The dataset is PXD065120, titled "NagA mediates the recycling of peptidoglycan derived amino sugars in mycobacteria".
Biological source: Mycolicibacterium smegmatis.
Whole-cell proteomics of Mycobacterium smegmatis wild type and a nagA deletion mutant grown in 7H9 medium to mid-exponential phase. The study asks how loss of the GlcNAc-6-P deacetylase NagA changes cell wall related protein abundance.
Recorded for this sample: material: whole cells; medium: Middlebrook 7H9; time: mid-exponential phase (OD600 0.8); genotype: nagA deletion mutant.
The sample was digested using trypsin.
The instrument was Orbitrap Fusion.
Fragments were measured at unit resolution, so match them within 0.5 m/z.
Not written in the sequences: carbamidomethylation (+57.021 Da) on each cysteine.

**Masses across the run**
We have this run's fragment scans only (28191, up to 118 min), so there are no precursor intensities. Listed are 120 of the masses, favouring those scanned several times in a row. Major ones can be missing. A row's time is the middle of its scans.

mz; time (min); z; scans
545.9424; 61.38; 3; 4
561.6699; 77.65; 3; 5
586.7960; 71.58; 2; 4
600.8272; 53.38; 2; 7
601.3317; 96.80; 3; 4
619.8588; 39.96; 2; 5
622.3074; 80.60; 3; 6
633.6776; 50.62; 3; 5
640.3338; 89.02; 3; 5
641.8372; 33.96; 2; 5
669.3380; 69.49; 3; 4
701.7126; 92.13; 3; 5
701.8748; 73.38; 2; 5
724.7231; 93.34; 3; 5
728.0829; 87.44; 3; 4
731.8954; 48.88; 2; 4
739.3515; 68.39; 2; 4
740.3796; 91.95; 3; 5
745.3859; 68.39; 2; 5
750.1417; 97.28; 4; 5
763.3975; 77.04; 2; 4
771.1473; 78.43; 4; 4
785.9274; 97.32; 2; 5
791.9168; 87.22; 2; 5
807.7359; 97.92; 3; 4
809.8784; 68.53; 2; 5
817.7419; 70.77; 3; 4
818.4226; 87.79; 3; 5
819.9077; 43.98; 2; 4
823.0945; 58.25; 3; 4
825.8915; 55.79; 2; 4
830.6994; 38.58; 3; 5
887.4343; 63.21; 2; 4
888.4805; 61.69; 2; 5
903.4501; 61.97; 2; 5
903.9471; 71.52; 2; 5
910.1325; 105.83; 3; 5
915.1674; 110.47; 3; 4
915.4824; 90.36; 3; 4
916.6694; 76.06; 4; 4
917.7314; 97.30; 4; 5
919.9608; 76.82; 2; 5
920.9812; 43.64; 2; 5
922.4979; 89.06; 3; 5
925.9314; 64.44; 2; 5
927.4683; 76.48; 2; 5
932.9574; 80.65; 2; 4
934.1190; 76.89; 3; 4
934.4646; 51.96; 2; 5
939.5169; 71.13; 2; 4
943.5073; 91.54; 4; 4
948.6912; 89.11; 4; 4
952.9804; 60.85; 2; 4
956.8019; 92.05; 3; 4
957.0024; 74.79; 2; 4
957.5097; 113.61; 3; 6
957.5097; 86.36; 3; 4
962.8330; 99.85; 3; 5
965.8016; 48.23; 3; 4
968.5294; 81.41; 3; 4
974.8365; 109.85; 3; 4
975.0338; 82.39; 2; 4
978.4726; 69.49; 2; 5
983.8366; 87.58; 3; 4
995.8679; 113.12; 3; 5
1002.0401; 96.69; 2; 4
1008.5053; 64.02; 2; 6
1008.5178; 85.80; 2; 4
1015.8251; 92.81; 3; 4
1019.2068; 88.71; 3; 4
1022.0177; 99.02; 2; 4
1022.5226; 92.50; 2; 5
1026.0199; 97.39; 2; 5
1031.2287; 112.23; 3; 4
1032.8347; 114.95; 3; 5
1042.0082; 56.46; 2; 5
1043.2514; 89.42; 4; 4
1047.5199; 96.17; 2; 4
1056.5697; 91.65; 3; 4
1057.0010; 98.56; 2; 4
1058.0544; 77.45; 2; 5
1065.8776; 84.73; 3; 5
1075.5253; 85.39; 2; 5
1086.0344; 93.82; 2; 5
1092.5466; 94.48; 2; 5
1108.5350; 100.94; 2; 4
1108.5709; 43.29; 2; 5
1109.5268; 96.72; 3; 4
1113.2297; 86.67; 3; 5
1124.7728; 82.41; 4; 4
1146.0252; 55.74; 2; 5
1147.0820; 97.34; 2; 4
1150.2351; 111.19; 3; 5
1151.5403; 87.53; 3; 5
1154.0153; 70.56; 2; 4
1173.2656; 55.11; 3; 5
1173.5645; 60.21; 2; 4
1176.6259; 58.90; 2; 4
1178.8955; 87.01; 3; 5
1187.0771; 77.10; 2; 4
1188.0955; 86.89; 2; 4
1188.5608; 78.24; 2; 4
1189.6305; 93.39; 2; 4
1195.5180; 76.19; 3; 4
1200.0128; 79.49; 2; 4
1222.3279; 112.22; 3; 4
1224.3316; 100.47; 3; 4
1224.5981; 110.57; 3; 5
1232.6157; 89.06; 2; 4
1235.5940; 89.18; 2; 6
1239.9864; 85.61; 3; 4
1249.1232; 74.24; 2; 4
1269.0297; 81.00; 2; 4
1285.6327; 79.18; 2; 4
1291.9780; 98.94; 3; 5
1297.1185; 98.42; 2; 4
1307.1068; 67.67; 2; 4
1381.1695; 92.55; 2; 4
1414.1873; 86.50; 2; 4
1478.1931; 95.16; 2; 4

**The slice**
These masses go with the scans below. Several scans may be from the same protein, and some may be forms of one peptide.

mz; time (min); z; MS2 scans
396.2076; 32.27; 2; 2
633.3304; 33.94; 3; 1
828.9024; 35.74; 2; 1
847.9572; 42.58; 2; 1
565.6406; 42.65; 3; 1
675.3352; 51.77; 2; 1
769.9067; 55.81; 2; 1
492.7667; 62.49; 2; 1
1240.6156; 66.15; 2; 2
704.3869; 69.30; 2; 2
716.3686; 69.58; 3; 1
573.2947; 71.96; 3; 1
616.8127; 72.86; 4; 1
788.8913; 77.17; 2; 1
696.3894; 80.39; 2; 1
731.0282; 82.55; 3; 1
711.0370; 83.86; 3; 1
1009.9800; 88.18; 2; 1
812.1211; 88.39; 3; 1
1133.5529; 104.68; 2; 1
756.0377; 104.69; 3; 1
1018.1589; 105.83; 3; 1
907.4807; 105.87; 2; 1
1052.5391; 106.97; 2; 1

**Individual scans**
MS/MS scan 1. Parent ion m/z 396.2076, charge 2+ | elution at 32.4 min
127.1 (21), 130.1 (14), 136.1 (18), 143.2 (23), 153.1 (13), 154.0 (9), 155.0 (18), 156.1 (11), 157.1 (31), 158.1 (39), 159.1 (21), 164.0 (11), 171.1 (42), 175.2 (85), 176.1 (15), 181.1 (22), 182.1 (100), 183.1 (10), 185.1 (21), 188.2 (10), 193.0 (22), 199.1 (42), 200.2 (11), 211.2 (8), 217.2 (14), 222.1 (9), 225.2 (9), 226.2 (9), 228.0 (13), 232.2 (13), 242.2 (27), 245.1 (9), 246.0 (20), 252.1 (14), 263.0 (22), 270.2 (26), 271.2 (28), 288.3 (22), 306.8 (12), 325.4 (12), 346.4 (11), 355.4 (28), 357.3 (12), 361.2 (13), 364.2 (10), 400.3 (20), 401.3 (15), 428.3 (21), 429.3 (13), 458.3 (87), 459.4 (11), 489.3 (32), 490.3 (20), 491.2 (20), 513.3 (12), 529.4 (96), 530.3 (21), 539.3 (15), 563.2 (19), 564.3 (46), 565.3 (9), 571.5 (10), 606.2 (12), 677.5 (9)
What each peak is:
y1 +R: 175.2
y2 +L: 288.3
y3 +L: 401.3
y4 +G: 458.3
y5 +A: 529.4
b2 +DM(ox): 263.0
y1-18: 157.1
y1-17: 158.1
y2-18: 270.2
b2-18: 245.1
y4+i: 459.4
y5+i: 530.3
Sequence: DM(ox)AGLLR
P(correct): 99%
Runners-up: nothing close
From: Pyruvate carboxylase (pca, I7G857)

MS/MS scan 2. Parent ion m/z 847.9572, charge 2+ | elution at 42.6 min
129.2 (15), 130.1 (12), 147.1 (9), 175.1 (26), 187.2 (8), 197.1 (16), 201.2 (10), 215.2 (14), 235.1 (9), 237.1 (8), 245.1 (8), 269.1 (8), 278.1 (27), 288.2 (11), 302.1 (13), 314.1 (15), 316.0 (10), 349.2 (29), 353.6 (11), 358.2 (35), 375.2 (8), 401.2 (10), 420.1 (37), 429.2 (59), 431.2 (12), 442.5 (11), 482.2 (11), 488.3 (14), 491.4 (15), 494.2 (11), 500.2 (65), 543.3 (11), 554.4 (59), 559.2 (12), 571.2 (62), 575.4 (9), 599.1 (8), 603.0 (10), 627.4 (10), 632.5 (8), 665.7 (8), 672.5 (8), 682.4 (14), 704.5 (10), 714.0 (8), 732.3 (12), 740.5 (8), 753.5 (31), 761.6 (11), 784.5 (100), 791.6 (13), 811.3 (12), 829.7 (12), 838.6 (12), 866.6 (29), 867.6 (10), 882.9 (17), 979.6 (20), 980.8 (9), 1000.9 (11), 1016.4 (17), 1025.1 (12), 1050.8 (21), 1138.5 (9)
What each peak is:
y1 +R: 175.1
y5: 554.4
y6 +Q: 682.4
y7 +A: 753.5
y8 +L: 866.6
y9 +L: 979.6
y10 +A: 1050.8
y15(2+): 791.6
b2 +LT: 215.2
b4 +AD: 401.2
b8-18: 811.3
a2: 187.2
a5: 488.3
y8+i: 867.6
y9+i: 980.8
Sequence: LTADDEALLAQPGPKR
P(correct): 99%
Runners-up: nothing close
From: Pyruvate carboxylase (pca, I7G857)

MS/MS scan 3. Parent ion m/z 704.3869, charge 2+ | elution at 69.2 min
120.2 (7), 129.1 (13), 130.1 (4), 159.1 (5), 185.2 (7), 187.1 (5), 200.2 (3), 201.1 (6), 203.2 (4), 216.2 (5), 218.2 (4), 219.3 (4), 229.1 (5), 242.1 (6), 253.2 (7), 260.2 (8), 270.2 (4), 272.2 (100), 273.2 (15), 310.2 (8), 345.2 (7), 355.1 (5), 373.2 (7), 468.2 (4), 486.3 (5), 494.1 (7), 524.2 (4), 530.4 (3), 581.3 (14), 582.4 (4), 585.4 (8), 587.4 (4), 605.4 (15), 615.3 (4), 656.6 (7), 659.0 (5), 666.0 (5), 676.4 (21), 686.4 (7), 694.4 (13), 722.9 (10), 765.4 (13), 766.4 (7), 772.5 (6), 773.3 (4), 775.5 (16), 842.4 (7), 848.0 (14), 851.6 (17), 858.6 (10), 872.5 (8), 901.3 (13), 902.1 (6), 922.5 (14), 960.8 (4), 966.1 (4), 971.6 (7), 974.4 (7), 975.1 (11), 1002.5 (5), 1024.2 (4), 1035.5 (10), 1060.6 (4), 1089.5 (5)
What each peak is:
y5: 605.4
y6 +A: 676.4
y7 +V: 775.5
y8 +M(ox): 922.5
y9 +L: 1035.5
b2 +TT: 203.2
b3 +G: 260.2
b4 +L: 373.2
b5 +L: 486.3
y2-17: 229.1
y5-18: 587.4
b2-18: 185.2
b3-18: 242.1
b4-18: 355.1
b5-18: 468.2
b6-18: 615.3
a9: 872.5
Sequence: TTGLLM(ox)VAPYVAR
P(correct): 99%
Runners-up: nothing close
From: Pyruvate carboxylase (pca, I7G857)

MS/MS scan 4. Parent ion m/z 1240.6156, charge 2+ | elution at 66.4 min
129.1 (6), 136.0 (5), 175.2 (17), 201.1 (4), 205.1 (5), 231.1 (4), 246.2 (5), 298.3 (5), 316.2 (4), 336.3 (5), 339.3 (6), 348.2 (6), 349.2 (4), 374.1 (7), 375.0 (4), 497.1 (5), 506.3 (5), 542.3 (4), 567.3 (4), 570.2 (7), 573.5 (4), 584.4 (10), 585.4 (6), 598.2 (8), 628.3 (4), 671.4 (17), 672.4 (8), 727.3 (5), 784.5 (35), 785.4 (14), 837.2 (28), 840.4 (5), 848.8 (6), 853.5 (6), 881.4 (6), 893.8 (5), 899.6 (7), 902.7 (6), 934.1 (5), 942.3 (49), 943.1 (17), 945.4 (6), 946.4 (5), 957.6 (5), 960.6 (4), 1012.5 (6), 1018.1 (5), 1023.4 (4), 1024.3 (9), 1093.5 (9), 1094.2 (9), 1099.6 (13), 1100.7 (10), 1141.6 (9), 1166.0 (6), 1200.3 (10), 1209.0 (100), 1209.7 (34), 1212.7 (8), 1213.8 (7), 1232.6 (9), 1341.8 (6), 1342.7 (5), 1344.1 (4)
What each peak is:
y1 +R: 175.2
y2 +A: 246.2
y3 +Q: 374.1
y5 +PL: 584.4
y6 +S: 671.4
y7 +I: 784.5
y8 +D: 899.6
y9 +L: 1012.5
y10 +S: 1099.6
y11 +L: 1212.7
y12 +E: 1341.8
y15(2+) +HGH: 837.2
y17(2+) +PL: 942.3
b2 +TE: 231.1
b5 +M(ox)GY: 598.2
b8 +PLH: 945.4
y5-17: 567.3
a5: 570.2
imm Y: 136.0
y6+i: 672.4
y7+i: 785.4
y10+i: 1100.7
y11+i: 1213.8
y12+i: 1342.7
Sequence: TEM(ox)GYPLHGHELSLDISPLQAR
P(correct): 99%
Runners-up: nothing close
From: Aminomethyltransferase (gcvT, I7GD70)

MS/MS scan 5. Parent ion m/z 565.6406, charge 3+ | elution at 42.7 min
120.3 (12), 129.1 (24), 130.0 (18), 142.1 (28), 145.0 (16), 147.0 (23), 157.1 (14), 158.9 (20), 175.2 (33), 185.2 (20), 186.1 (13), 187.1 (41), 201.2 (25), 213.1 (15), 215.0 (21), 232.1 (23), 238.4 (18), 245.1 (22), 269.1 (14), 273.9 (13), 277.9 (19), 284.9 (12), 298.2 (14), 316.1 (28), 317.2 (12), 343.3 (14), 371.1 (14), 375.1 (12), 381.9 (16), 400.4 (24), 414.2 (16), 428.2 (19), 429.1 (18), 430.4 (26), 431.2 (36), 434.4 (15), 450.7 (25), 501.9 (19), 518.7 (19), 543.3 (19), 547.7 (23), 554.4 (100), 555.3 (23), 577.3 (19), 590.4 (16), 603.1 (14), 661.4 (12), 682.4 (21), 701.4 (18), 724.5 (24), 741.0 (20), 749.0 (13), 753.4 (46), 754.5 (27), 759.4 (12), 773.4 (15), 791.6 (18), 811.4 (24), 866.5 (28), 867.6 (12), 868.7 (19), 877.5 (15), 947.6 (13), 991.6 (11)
Same neutral mass as scan 2, in a different charge state and at about the same time. Shared peaks include scan 2's y1, y5, y6, y7, y8 and y15(2+).
What each peak is:
y1 +R: 175.2
y3 +PK: 400.4
y5 +PG: 554.4
y5(2+): 277.9
y6 +Q: 682.4
y7 +A: 753.4
y8 +L: 866.5
y11(2+) +EAL: 590.4
y14(2+) +ADD: 741.0
y15(2+) +T: 791.6
b8-18: 811.4
a2: 187.1
y5+i: 555.3
y7+i: 754.5
y8+i: 867.6
Sequence: LTADDEALLAQPGPKR
P(correct): 99%
Runners-up: nothing close
From: Pyruvate carboxylase (pca, I7G857)

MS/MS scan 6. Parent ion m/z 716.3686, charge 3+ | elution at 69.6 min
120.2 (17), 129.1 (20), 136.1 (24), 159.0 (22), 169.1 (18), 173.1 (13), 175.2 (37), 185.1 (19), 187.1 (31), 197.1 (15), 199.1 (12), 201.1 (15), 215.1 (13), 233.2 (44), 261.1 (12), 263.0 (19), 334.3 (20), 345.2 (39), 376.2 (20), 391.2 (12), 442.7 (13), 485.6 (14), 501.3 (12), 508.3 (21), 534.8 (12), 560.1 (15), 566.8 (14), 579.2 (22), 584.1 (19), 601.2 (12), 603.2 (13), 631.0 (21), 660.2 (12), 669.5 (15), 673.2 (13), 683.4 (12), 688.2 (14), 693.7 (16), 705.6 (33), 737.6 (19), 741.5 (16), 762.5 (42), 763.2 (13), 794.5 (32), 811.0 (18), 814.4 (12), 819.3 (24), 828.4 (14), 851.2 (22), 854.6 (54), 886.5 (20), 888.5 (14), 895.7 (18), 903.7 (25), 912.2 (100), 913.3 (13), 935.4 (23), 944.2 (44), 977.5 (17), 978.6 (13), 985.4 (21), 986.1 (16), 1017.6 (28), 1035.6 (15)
What each peak is:
y1 +R: 175.2
y3 +AV: 345.2
y7: 741.5
y11(2+): 631.0
y13(2+) +NV: 737.6
y14(2+) +N: 794.5
y15(2+) +L: 851.2
y16(2+) +A: 886.5
y17(2+) +D: 944.2
y18(2+) +F: 1017.6
b2 +IF: 261.1
b3 +D: 376.2
a2: 233.2
imm F: 120.2
Sequence: IFDALNNVESM(ox)RPAIDAVR
P(correct): 99%
Runners-up: nothing close
From: Pyruvate carboxylase (pca, I7G857)

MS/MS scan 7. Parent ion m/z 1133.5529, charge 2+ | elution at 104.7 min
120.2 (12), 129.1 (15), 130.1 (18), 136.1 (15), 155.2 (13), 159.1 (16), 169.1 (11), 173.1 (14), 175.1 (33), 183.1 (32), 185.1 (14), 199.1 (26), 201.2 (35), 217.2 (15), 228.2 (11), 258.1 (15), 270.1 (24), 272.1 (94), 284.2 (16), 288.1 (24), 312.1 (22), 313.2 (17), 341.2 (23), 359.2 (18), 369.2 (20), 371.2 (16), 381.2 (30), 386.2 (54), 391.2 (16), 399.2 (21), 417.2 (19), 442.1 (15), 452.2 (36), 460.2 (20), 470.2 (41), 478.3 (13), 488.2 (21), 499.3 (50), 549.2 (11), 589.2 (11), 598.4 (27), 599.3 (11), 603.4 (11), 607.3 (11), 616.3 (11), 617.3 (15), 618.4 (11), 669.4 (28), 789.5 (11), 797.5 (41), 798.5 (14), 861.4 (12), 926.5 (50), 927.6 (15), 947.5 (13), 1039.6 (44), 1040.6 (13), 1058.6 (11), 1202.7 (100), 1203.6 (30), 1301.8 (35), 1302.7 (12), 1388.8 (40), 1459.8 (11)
What each peak is:
y1 +R: 175.1
y2 +P: 272.1
y3 +N: 386.2
y4 +L: 499.3
y5 +V: 598.4
y6 +A: 669.4
y7 +Q: 797.5
y8 +E: 926.5
y9 +L: 1039.6
y10 +Y: 1202.7
y11 +V: 1301.8
y12 +S: 1388.8
y13 +A: 1459.8
b2 +EA: 201.2
b4 +ES: 417.2
b5 +A: 488.2
y3-17: 369.2
b2-18: 183.1
b3-18: 312.1
b4-18: 399.2
b5-18: 470.2
b6-18: 617.3
b8-18: 789.5
b9-17: 861.4
a2: 173.1
a5: 460.2
a6: 607.3
imm F: 120.2
imm Y: 136.1
y5+i: 599.3
y7+i: 798.5
y8+i: 927.6
y9+i: 1040.6
y10+i: 1203.6
y11+i: 1302.7
Sequence: EAESAFGDASVYLEQAVLNPR
P(correct): 99%
Runners-up: nothing close
From: Pyruvate carboxylase (pca, I7G857)

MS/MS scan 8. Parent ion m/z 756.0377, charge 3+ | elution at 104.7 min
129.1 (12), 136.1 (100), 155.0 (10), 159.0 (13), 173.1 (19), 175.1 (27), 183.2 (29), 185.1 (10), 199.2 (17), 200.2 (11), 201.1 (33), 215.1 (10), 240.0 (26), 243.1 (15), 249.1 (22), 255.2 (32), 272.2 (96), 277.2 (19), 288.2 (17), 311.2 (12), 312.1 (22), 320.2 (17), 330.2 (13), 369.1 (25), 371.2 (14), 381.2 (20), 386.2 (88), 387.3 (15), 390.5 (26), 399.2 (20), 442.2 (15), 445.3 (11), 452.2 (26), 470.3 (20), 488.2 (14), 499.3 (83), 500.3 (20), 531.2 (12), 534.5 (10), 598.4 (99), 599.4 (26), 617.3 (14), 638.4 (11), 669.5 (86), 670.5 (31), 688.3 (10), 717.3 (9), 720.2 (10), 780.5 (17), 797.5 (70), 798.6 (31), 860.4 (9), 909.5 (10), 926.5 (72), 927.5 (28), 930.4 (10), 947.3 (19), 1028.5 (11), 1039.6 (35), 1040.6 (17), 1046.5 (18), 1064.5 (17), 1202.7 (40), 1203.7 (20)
Same neutral mass as scan 7, at another charge and at about the same time. Shared peaks include that scan's y3, y4, y5, y6, y7, y8, y9 and y10.
What each peak is:
y1 +R: 175.1
y2 +P: 272.2
y3 +N: 386.2
y4 +L: 499.3
y5 +V: 598.4
y6 +A: 669.5
y7 +Q: 797.5
y8 +E: 926.5
y9 +L: 1039.6
y10 +Y: 1202.7
b2 +EA: 201.1
b3 +E: 330.2
b5 +SA: 488.2
b11: 1064.5
b20(2+): 1046.5
y2-17: 255.2
y8-17: 909.5
b2-18: 183.2
b3-18: 312.1
b5-18: 470.3
b6-18: 617.3
b9-18: 860.4
a2: 173.1
b4-18 or y7(2+): 399.2
imm Y: 136.1
y3+i: 387.3
y4+i: 500.3
y5+i: 599.4
y6+i: 670.5
y7+i: 798.6
y8+i: 927.5
y9+i: 1040.6
y10+i: 1203.7
Sequence: EAESAFGDASVYLEQAVLNPR
P(correct): 99%
Runners-up: nothing close
From: Pyruvate carboxylase (pca, I7G857)

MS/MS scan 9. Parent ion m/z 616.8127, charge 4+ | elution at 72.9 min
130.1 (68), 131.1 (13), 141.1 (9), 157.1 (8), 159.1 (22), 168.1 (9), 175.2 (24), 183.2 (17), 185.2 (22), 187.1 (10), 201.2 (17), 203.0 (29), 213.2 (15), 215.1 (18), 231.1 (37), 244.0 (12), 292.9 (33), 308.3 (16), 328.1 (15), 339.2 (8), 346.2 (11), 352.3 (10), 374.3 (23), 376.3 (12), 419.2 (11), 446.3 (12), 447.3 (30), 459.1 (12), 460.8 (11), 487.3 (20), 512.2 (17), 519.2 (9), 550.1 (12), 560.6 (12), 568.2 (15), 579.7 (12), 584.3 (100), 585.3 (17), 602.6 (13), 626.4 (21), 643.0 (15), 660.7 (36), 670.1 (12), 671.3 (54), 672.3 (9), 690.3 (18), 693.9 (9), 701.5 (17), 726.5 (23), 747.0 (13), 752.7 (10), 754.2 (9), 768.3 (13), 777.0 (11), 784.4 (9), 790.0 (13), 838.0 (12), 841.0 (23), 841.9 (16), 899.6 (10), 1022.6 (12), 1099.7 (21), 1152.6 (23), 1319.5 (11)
Compared with scan 4, the neutral mass is about 15.99 Da lighter. Recurring here: scan 4's b2, y1, y3, y5, y6, y7, y8 and y10.
What each peak is:
y1 +R: 175.2
y3 +QA: 374.3
y4 +L: 487.3
y5 +P: 584.3
y5(2+): 292.9
y6 +S: 671.3
y7 +I: 784.4
y8 +D: 899.6
y10 +SL: 1099.7
b2 +TE: 231.1
b4 +MG: 419.2
b15(2+): 841.0
y1-18: 157.1
b2-18: 213.2
a2: 203.0
y5+i: 585.3
y6+i: 672.3
Sequence: TEMGYPLHGHELSLDISPLQAR
P(correct): 99%
Runners-up: nothing close
From: Aminomethyltransferase (gcvT, I7GD70)

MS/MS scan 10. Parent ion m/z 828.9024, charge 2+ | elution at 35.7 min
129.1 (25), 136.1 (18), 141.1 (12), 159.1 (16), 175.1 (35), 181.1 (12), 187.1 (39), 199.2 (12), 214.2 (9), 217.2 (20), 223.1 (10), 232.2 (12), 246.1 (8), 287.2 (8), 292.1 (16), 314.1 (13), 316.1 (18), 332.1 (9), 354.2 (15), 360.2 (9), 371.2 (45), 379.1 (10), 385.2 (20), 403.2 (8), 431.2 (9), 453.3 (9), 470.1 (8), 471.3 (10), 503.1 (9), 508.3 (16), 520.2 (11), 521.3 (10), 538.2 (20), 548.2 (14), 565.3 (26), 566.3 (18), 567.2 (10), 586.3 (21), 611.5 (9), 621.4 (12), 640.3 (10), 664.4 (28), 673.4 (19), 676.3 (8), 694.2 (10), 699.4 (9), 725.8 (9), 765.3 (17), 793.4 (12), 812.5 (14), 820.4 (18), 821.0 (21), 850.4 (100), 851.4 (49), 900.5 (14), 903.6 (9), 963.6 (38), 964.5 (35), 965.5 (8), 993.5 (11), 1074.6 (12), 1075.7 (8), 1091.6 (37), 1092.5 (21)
What each peak is:
y1 +R: 175.1
y3 +PV: 371.2
y4 +H: 508.3
y5 +G: 565.3
y6 +V: 664.4
y7 +E: 793.4
y8 +G: 850.4
y9 +I: 963.6
y10 +Q: 1091.6
b2 +AD: 187.1
b3 +E: 316.1
b4 +S: 403.2
b5 +Y: 566.3
b6 +Q: 694.2
b9 +IGE: 993.5
y3-17: 354.2
b4-18: 385.2
b5-18: 548.2
b6-18: 676.3
a2: 159.1
a5: 538.2
imm Y: 136.1
y8+i: 851.4
Sequence: ADESYQIGEVGHPVR
P(correct): 99%
Runners-up: nothing close
From: Pyruvate carboxylase (pca, I7G857)

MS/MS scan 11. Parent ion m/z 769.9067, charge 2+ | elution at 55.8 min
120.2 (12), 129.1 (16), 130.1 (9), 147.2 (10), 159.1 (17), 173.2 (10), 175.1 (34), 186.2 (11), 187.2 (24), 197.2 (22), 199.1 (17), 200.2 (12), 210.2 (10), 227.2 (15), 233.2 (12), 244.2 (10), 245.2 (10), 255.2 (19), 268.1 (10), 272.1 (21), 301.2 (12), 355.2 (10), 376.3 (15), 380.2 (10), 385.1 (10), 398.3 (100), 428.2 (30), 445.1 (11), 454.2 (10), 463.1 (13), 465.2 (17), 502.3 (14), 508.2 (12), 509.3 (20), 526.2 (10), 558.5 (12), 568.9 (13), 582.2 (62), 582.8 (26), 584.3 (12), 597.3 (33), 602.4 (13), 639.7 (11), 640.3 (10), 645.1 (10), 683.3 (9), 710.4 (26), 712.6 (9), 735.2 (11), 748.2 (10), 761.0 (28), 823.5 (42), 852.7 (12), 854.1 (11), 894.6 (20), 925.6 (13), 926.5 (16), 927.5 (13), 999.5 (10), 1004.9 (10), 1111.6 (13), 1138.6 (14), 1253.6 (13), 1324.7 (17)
Compared with scan 2, the neutral mass is about 156.10 Da lighter. Moved by the same mass: scan 2's y5 to 398.3 (y4 here), y6 to 526.2 (y5 here), y7 to 597.3 (y6 here), y8 to 710.4 (y7 here), y9 to 823.5 (y8 here).
What each peak is:
y1 +K: 147.2
y2 +P: 244.2
y3 +G: 301.2
y4 +P: 398.3
y5 +Q: 526.2
y6 +A: 597.3
y7 +L: 710.4
y8 +L: 823.5
y9 +A: 894.6
y11 +DE: 1138.6
y12 +D: 1253.6
y13 +A: 1324.7
y1-18: 129.1
y2-17: 227.2
y4-18: 380.2
y5-18: 508.2
y5-17: 509.3
b2-18: 197.2
b3-18: 268.1
a2: 187.2
prec-18(2+): 761.0
Sequence: LTADDEALLAQPGPK
P(correct): 99%
Runners-up: nothing close
From: Pyruvate carboxylase (pca, I7G857)

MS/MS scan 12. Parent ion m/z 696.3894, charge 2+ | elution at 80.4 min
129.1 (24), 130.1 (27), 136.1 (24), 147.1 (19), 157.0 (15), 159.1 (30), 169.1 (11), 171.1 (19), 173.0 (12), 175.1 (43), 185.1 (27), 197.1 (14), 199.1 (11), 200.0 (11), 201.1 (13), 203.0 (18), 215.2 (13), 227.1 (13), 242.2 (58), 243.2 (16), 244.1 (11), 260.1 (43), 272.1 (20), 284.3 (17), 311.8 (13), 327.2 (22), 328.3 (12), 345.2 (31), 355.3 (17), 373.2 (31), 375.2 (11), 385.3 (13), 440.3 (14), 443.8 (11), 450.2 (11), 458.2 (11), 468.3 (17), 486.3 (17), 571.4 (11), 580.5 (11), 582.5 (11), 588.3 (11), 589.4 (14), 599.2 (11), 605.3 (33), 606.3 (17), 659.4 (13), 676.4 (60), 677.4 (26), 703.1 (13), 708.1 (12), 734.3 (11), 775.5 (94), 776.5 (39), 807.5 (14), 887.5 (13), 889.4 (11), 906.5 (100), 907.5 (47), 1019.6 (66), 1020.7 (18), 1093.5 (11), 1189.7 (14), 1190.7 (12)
Compared with scan 3, the neutral mass is about 15.99 Da lighter. The peaks in common include that scan's b2, b3, b4, b5, y5, y6 and y7. Moved by the same mass: scan 3's y8 to 906.5, y9 to 1019.6.
What each peak is:
y3 +VAR: 345.2
y5 +PY: 605.3
y6 +A: 676.4
y7 +V: 775.5
y8 +M: 906.5
y9 +L: 1019.6
y11 +GL: 1189.7
b2 +TT: 203.0
b3 +G: 260.1
b4 +L: 373.2
b5 +L: 486.3
y1-18: 157.0
y3-18: 327.2
y5-17: 588.3
y6-17: 659.4
y8-17: 889.4
b2-18: 185.1
b3-18: 242.2
b5-18: 468.3
a6: 589.4
y1 or a2: 175.1
imm Y: 136.1
y5+i: 606.3
y6+i: 677.4
y7+i: 776.5
y8+i: 907.5
y9+i: 1020.7
y11+i: 1190.7
Sequence: TTGLLMVAPYVAR
P(correct): 99%
Runners-up: nothing close
From: Pyruvate carboxylase (pca, I7G857)

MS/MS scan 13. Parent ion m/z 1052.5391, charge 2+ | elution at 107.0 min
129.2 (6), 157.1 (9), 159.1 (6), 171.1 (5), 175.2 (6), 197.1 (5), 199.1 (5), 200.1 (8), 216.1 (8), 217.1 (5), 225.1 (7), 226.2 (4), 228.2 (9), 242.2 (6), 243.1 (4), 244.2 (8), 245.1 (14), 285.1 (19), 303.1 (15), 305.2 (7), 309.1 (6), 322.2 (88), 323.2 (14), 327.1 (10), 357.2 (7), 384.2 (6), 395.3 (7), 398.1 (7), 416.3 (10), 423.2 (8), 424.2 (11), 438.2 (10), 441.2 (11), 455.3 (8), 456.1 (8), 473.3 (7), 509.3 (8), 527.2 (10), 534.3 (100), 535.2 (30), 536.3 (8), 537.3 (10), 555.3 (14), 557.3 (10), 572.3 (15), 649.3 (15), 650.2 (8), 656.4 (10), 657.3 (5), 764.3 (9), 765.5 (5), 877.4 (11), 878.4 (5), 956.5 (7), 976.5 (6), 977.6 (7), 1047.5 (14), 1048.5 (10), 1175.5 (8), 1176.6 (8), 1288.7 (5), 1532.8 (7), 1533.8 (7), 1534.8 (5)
What each peak is:
y1 +R: 175.2
y2 +F: 322.2
y4 +PD: 534.3
y5 +D: 649.3
y6 +D: 764.3
y7 +I: 877.4
y8 +V: 976.5
y9 +A: 1047.5
y10 +Q: 1175.5
y11 +L: 1288.7
y13 +PF: 1532.8
b2 +GV: 157.1
b3 +S: 244.2
b6 +TNI: 572.3
y2-17: 305.2
b4-18: 327.1
b5-18: 441.2
b6-17: 555.3
a2: 129.2
a3: 216.1
y4+i: 535.2
y6+i: 765.5
y7+i: 878.4
y9+i: 1048.5
y10+i: 1176.6
y13+i: 1533.8
Sequence: GVSTNIPFLQAVIDDPDFR
P(correct): 99%
Runners-up: nothing close
From: Pyruvate carboxylase (pca, I7G857)

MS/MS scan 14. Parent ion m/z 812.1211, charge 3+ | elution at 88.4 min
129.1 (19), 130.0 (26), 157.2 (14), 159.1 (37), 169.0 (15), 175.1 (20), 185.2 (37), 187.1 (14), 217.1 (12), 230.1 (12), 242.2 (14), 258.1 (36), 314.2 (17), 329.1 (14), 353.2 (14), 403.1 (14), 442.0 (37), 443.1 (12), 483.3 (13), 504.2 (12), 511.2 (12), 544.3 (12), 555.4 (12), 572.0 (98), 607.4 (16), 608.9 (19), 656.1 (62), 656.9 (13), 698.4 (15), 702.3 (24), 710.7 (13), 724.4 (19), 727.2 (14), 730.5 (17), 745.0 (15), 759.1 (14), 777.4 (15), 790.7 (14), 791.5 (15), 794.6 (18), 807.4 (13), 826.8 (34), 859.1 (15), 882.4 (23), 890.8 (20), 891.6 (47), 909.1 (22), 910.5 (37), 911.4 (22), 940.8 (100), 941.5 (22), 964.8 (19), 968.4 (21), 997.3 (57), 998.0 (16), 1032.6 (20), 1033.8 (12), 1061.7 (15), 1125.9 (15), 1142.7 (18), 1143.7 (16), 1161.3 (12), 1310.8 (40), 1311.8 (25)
What each peak is:
y1 +R: 175.1
y9: 1032.6
y11(2+) +LA: 608.9
y13(2+) +HV: 727.2
y16(2+) +AGA: 826.8
y18(2+) +VE: 940.8
y19(2+) +I: 997.3
y21(2+) +EQ: 1125.9
y22(2+) +A: 1161.3
b2 +LA: 185.2
b3 +E: 314.2
b5 +QI: 555.4
a2 or y1-18: 157.2
Sequence: LAEQIVEAGAHVLAIKDM(ox)AGLLR
P(correct): 99%
Runners-up: nothing close
From: Pyruvate carboxylase (pca, I7G857)

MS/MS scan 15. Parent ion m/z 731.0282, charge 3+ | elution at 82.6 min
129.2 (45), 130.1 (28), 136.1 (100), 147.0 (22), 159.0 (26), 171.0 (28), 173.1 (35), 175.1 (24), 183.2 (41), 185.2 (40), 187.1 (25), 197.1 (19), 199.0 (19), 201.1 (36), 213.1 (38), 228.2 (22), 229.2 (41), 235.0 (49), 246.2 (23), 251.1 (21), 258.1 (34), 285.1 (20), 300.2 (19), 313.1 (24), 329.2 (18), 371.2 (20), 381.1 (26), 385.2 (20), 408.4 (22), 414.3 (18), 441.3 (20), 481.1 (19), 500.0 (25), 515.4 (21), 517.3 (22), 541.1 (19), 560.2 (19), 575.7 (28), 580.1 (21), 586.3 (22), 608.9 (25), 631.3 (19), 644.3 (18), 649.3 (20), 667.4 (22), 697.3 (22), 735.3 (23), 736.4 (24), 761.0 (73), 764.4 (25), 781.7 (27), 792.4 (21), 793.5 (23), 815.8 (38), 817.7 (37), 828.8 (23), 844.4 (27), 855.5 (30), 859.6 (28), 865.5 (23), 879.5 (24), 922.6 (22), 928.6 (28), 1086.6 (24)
What each peak is:
y1 +K: 147.0
y2 +V: 246.2
y7: 855.5
y12(2+): 697.3
y14(2+) +GA: 761.0
y15(2+) +L: 817.7
b2 +LD: 229.2
b10: 928.6
y1-18: 129.2
y2-18: 228.2
a2: 201.1
a3: 258.1
Sequence: LDGGTNLGAEISAHFDSM(ox)LVK
P(correct): 90%
Runners-up: nothing close
From: Pyruvate carboxylase (pca, I7G857)

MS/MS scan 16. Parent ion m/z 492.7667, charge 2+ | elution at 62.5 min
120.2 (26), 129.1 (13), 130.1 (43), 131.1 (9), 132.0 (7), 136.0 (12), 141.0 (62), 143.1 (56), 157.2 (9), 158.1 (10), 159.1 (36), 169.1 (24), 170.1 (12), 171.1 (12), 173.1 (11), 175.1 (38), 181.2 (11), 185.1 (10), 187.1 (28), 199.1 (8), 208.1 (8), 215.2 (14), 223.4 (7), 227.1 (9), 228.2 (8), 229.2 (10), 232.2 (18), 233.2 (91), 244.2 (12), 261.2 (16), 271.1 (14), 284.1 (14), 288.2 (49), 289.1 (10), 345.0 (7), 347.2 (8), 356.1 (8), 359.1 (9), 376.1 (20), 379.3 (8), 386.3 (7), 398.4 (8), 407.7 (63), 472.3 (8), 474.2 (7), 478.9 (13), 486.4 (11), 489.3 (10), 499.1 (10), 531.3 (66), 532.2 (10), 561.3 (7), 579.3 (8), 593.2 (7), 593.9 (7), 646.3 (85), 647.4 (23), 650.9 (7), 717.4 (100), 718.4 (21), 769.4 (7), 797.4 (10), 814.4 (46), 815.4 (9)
What each peak is:
y1 +R: 175.1
y2 +L: 288.2
y3 +W: 474.2
y4 +G: 531.3
y5 +D: 646.3
y6 +A: 717.4
y7 +P: 814.4
y7(2+): 407.7
b2 +GL: 171.1
y1-18: 157.2
y1-17: 158.1
y2-17: 271.1
y7-17: 797.4
a2: 143.1
imm W: 159.1
y4+i: 532.2
y5+i: 647.4
y6+i: 718.4
y7+i: 815.4
Sequence: GLPADGWLR
P(correct): 99%
Runners-up: nothing close
From: DAGKc domain-containing protein (MSMEG_0942, A0QR07)

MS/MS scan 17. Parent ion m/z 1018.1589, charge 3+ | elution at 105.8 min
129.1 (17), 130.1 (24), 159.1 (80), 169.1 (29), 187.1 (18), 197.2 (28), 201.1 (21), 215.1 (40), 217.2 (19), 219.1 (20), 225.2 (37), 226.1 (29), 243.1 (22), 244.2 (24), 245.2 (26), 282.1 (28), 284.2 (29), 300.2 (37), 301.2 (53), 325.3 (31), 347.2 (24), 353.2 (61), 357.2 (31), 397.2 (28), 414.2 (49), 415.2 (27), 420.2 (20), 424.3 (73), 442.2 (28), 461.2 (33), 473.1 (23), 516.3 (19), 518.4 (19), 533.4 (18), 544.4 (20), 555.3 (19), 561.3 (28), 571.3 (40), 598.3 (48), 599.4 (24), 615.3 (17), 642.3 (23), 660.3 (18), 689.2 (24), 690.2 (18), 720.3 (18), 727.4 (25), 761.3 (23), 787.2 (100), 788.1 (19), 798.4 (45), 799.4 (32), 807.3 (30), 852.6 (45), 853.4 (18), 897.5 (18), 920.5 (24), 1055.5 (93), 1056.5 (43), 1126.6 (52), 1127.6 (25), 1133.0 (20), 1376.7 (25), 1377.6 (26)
What each peak is:
y3 +ATR: 347.2
y4 +N: 461.2
y5 +H: 598.3
y6 +E: 727.4
y7 +A: 798.4
y8 +V: 897.5
y10 +GT: 1055.5
y11 +A: 1126.6
y13 +SY: 1376.7
y15(2+) +PV: 787.2
y16(2+) +M: 852.6
y21(2+): 1133.0
y26(2+): 1377.6
b2 +EL: 243.1
b3 +G: 300.2
b5 +AA: 442.2
b7 +FA: 660.3
b2-18: 225.2
b3-18: 282.1
b4-18: 353.2
b5-18: 424.3
b6-18: 571.3
b7-18: 642.3
a2: 215.1
a5: 414.2
a6: 561.3
imm W: 159.1
y5+i: 599.4
y10+i: 1056.5
y11+i: 1127.6
Sequence: ELGAAFAEFGGWLMPVSYAGTVAEHNATR
P(correct): 99%
Runners-up: nothing close
From: Aminomethyltransferase (gcvT, I7GD70)

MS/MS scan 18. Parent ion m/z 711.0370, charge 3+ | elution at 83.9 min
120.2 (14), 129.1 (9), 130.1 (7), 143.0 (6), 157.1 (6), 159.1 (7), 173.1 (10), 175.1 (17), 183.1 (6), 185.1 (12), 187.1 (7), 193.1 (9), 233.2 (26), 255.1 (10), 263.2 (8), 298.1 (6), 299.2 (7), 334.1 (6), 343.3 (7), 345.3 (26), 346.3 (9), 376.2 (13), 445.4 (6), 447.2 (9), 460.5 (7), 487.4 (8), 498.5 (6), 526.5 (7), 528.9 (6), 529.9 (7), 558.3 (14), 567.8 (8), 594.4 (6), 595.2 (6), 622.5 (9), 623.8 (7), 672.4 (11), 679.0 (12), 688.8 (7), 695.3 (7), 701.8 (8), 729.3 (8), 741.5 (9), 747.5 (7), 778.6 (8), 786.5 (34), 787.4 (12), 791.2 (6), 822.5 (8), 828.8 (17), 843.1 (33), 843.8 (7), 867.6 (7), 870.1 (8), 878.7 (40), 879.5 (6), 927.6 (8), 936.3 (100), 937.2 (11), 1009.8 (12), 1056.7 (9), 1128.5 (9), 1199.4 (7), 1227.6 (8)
Relative to scan 6, this peptide measures about 15.99 Da lighter. Shared peaks include that scan's b3, y1, y3 and y7. Shifted by that mass, divided by the ion's charge: scan 6's y13(2+) to 729.3, y14(2+) to 786.5, y15(2+) to 843.1, y16(2+) to 878.7, y17(2+) to 936.3.
What each peak is:
y1 +R: 175.1
y3 +AV: 345.3
y3(2+): 173.1
y7: 741.5
y10(2+) +SMR: 558.3
y12(2+) +VE: 672.4
y13(2+) +N: 729.3
y14(2+) +N: 786.5
y15(2+) +L: 843.1
y16(2+) +A: 878.7
y17(2+) +D: 936.3
y18(2+) +F: 1009.8
b3 +IFD: 376.2
b4 +A: 447.2
y1-18: 157.1
y11-17: 1227.6
a2: 233.2
imm F: 120.2
Sequence: IFDALNNVESMRPAIDAVR
P(correct): 99%
Runners-up: nothing close
From: Pyruvate carboxylase (pca, I7G857)

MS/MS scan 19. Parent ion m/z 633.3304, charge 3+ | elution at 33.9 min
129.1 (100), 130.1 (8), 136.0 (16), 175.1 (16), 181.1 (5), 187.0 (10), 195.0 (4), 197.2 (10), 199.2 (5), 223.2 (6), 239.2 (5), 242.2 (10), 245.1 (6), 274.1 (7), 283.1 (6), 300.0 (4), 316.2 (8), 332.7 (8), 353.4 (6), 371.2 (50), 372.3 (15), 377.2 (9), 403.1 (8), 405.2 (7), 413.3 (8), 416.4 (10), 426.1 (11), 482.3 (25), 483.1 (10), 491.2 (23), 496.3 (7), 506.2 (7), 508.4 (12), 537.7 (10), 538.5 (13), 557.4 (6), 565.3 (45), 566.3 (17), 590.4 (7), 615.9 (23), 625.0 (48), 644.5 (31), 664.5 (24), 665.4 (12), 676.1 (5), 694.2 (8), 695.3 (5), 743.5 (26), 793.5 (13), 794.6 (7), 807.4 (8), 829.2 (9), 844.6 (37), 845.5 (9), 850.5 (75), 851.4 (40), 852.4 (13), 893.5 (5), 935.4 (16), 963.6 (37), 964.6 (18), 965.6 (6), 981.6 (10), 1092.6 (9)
Against scan 10, the neutral mass is about 241.18 Da heavier. Recurring here: that scan's y1, y3, y4, y5, y6, y7, y8 and y9. Shifted by that mass: that scan's b3 to 557.4 (b5 here), b4 to 644.5 (b6 here), b5 to 807.4 (b7 here), b6 to 935.4 (b8 here).
What each peak is:
y1 +R: 175.1
y3 +PV: 371.2
y4 +H: 508.4
y5 +G: 565.3
y5(2+): 283.1
y6 +V: 664.5
y6(2+): 332.7
y7 +E: 793.5
y8 +G: 850.5
y8(2+): 426.1
y9 +I: 963.6
y9(2+): 482.3
y15(2+): 829.2
b2 +LK: 242.2
b5 +ADE: 557.4
b6 +S: 644.5
b7 +Y: 807.4
b8 +Q: 935.4
y4-17 or y13(3+): 491.2
imm Y: 136.0
y3+i: 372.3
y5+i: 566.3
y6+i: 665.4
y7+i: 794.6
y8+i: 851.4
y9+i: 964.6
Sequence: LKADESYQIGEVGHPVR
P(correct): 99%
Runners-up: nothing close
From: Pyruvate carboxylase (pca, I7G857)

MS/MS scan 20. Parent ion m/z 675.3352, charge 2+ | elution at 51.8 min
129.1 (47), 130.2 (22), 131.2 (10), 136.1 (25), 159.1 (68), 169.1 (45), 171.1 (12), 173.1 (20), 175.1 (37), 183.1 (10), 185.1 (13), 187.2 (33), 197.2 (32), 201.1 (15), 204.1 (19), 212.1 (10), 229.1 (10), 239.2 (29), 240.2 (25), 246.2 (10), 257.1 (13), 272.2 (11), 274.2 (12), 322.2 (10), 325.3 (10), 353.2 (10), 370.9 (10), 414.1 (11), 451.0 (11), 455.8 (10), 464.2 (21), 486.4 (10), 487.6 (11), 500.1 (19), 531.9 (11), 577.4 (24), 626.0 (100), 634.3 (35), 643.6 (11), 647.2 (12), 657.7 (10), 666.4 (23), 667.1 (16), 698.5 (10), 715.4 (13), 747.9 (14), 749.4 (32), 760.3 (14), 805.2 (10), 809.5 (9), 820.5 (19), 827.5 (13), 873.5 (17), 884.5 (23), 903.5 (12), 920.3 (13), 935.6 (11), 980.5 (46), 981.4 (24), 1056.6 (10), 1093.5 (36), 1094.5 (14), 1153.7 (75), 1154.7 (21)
What each peak is:
y1 +R: 175.1
y2 +A: 246.2
y4 +AF: 464.2
y6 +AV: 634.3
y7 +D: 749.4
y8 +A: 820.5
y9 +C: 980.5
y10 +I: 1093.5
b2 +QQ: 257.1
b2-18: 239.2
b3-17: 353.2
a2 or y2-17: 229.1
prec-18(2+): 666.4
y9+i: 981.4
y10+i: 1094.5
Sequence: QQICADAVAFAR
P(correct): 99%
Runners-up: nothing close
From: Pyruvate carboxylase (pca, I7G857)

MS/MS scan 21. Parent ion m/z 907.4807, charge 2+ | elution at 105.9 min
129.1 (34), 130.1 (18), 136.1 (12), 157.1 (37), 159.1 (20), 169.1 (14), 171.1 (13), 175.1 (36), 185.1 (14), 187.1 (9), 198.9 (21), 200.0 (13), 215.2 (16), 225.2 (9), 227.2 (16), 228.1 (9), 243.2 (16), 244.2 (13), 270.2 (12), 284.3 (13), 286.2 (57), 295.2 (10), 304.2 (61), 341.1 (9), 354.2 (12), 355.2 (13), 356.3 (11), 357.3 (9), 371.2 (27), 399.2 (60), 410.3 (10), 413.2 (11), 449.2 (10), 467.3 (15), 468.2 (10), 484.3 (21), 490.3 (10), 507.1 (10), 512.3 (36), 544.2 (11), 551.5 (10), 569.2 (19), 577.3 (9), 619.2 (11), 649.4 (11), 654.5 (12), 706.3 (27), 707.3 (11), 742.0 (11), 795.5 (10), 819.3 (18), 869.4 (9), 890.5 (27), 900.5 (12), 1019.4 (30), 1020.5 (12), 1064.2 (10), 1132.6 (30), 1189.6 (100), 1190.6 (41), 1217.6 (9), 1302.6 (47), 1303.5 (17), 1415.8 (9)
What each peak is:
y1 +R: 175.1
y2 +E: 304.2
y4 +AD: 490.3
y5 +E: 619.2
y6 +S: 706.3
y7 +I: 819.3
y8 +A: 890.5
y9 +E: 1019.4
y10 +L: 1132.6
y11 +G: 1189.6
y12 +I: 1302.6
y13 +L: 1415.8
b2 +GV: 157.1
b3 +E: 286.2
b4 +L: 399.2
b5 +L: 512.3
b8 +IGL: 795.5
a2: 129.1
a4: 371.2
a5: 484.3
y6+i: 707.3
y9+i: 1020.5
y11+i: 1190.6
y12+i: 1303.5
Sequence: GVELLIGLEAISEADER
P(correct): 99%
Runners-up: nothing close
From: Pyruvate carboxylase (pca, I7G857)

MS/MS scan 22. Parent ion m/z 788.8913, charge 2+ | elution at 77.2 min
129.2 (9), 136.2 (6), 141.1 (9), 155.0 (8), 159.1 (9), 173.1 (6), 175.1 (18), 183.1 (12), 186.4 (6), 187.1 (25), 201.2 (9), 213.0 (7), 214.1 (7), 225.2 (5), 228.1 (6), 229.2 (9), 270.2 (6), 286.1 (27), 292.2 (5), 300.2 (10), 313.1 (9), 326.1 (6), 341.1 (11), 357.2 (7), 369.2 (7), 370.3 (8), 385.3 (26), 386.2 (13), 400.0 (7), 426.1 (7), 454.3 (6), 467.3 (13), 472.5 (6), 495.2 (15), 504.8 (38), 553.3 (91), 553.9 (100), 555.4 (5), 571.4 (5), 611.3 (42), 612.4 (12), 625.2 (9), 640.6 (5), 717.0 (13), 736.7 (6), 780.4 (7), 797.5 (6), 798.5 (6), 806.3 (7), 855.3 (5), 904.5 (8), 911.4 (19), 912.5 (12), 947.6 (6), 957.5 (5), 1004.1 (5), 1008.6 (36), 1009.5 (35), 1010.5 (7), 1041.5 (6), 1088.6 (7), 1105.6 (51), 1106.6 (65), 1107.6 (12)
What each peak is:
y1 +R: 175.1
y3 +PL: 385.3
y5 +PE: 611.3
y6 +W: 797.5
y8 +GG: 911.4
y9 +P: 1008.6
y9(2+): 504.8
y10 +P: 1105.6
y10(2+): 553.3
b2 +GE: 187.1
b3 +L: 300.2
b4 +G: 357.2
y2-18: 270.2
y10-17: 1088.6
b5-18: 454.3
y5+i: 612.4
y8+i: 912.5
Sequence: GELGDPPGGWPEPLR
P(correct): 99%
Runners-up: nothing close
From: Pyruvate carboxylase (pca, I7G857)

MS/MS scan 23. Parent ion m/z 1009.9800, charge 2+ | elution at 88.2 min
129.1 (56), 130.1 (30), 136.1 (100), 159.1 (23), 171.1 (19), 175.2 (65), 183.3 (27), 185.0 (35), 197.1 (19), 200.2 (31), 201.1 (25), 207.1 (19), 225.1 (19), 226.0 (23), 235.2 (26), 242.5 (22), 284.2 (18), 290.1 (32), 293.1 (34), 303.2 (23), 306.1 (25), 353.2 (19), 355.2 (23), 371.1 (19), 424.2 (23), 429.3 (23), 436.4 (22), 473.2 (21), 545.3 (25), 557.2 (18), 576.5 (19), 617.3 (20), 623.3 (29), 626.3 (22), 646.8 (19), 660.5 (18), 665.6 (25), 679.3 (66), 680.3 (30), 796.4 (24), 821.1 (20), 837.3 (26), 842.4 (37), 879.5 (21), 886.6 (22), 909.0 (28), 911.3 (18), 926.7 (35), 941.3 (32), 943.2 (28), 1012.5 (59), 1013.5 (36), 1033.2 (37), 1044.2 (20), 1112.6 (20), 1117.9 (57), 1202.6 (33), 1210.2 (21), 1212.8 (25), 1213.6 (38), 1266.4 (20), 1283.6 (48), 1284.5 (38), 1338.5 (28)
What each peak is:
y1 +R: 175.2
y2 +D: 290.1
y5 +PYE: 679.3
y6 +Y: 842.4
y7 +V: 941.3
y8 +A: 1012.5
y11 +ATV: 1283.6
b3 +AAY: 306.1
b6 +EMG: 623.3
imm Y: 136.1
y5+i: 680.3
y8+i: 1013.5
y11+i: 1284.5
Sequence: AAYEMGIATVAVYPYEDR
P(correct): 99%
Runners-up: nothing close
From: Pyruvate carboxylase (pca, I7G857)

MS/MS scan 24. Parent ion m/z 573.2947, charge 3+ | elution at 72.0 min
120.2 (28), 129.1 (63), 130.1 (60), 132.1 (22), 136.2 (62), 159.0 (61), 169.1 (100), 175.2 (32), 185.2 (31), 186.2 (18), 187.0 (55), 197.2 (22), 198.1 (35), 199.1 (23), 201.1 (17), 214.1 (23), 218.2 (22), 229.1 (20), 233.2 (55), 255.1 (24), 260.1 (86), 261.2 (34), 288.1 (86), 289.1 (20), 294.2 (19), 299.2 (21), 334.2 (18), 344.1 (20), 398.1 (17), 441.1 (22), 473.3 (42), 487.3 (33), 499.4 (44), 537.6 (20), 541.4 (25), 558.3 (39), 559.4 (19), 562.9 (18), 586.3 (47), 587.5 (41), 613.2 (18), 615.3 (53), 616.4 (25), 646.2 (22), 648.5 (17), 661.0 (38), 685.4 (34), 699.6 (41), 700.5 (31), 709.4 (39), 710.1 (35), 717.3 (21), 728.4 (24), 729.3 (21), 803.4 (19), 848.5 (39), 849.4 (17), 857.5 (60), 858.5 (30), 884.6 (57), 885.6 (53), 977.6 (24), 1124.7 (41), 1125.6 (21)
What each peak is:
y4: 499.4
y5 +W: 685.4
y6 +Y: 848.5
y7 +E: 977.6
y8 +F: 1124.7
y8(2+): 562.9
y10(2+) +PV: 661.0
y10(3+): 441.1
y11(2+) +P: 709.4
y11(3+): 473.3
b2 +EG: 187.0
b5 +GGP: 398.1
y1-18: 129.1
imm F: 120.2
imm Y: 136.2
imm W: 159.0
y6+i: 849.4
y8+i: 1125.6
Sequence: EGGGPPVFEYWVRPK
P(correct): 99%
Runners-up: nothing close
From: DAGKc domain-containing protein (MSMEG_0942, A0QR07)

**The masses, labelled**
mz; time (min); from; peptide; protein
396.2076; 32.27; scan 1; DM(ox)AGLLR; pca
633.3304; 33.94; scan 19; LKADESYQIGEVGHPVR; pca
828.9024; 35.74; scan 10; ADESYQIGEVGHPVR; pca
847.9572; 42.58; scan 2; LTADDEALLAQPGPKR; pca
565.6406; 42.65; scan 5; LTADDEALLAQPGPKR; pca
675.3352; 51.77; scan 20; QQICADAVAFAR; pca
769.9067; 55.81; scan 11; LTADDEALLAQPGPK; pca
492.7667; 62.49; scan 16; GLPADGWLR; DAGKc domain-containing protein (A0QR07)
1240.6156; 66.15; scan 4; TEM(ox)GYPLHGHELSLDISPLQAR; gcvT
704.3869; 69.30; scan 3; TTGLLM(ox)VAPYVAR; pca
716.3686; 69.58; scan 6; IFDALNNVESM(ox)RPAIDAVR; pca
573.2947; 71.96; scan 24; EGGGPPVFEYWVRPK; DAGKc domain-containing protein (A0QR07)
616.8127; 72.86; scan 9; TEMGYPLHGHELSLDISPLQAR; gcvT
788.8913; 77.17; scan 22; GELGDPPGGWPEPLR; pca
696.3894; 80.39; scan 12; TTGLLMVAPYVAR; pca
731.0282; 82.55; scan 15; LDGGTNLGAEISAHFDSM(ox)LVK; pca
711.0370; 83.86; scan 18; IFDALNNVESMRPAIDAVR; pca
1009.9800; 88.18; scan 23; AAYEMGIATVAVYPYEDR; pca
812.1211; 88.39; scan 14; LAEQIVEAGAHVLAIKDM(ox)AGLLR; pca
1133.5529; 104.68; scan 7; EAESAFGDASVYLEQAVLNPR; pca
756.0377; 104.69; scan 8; EAESAFGDASVYLEQAVLNPR; pca
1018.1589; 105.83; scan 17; ELGAAFAEFGGWLMPVSYAGTVAEHNATR; gcvT
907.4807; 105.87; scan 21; GVELLIGLEAISEADER; pca
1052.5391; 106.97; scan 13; GVSTNIPFLQAVIDDPDFR; pca

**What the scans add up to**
- Scans 1, 2, 3, 5, 6, 7, 8, 10, 11, 12, 13, 14, 15, 18, 19, 20, 21, 22 and 23: 15 peptides of Pyruvate carboxylase (pca, I7G857). These scans cover residues 20-37, 43-59, 187-207, 253-264, 371-391, 417-435, 545-557, 637-655, 688-710, 909-923, 939-954 and 1005-1021 of its 1127 residues.
- Scans 4, 9 and 17: 2 peptides of Aminomethyltransferase (gcvT, I7GD70). These scans cover residues 16-44 and 233-254 of its 365 residues.
- Scans 16 and 24: 2 peptides of DAGKc domain-containing protein (MSMEG_0942, A0QR07). These scans cover residues 168-182 and 222-230 of its 271 residues.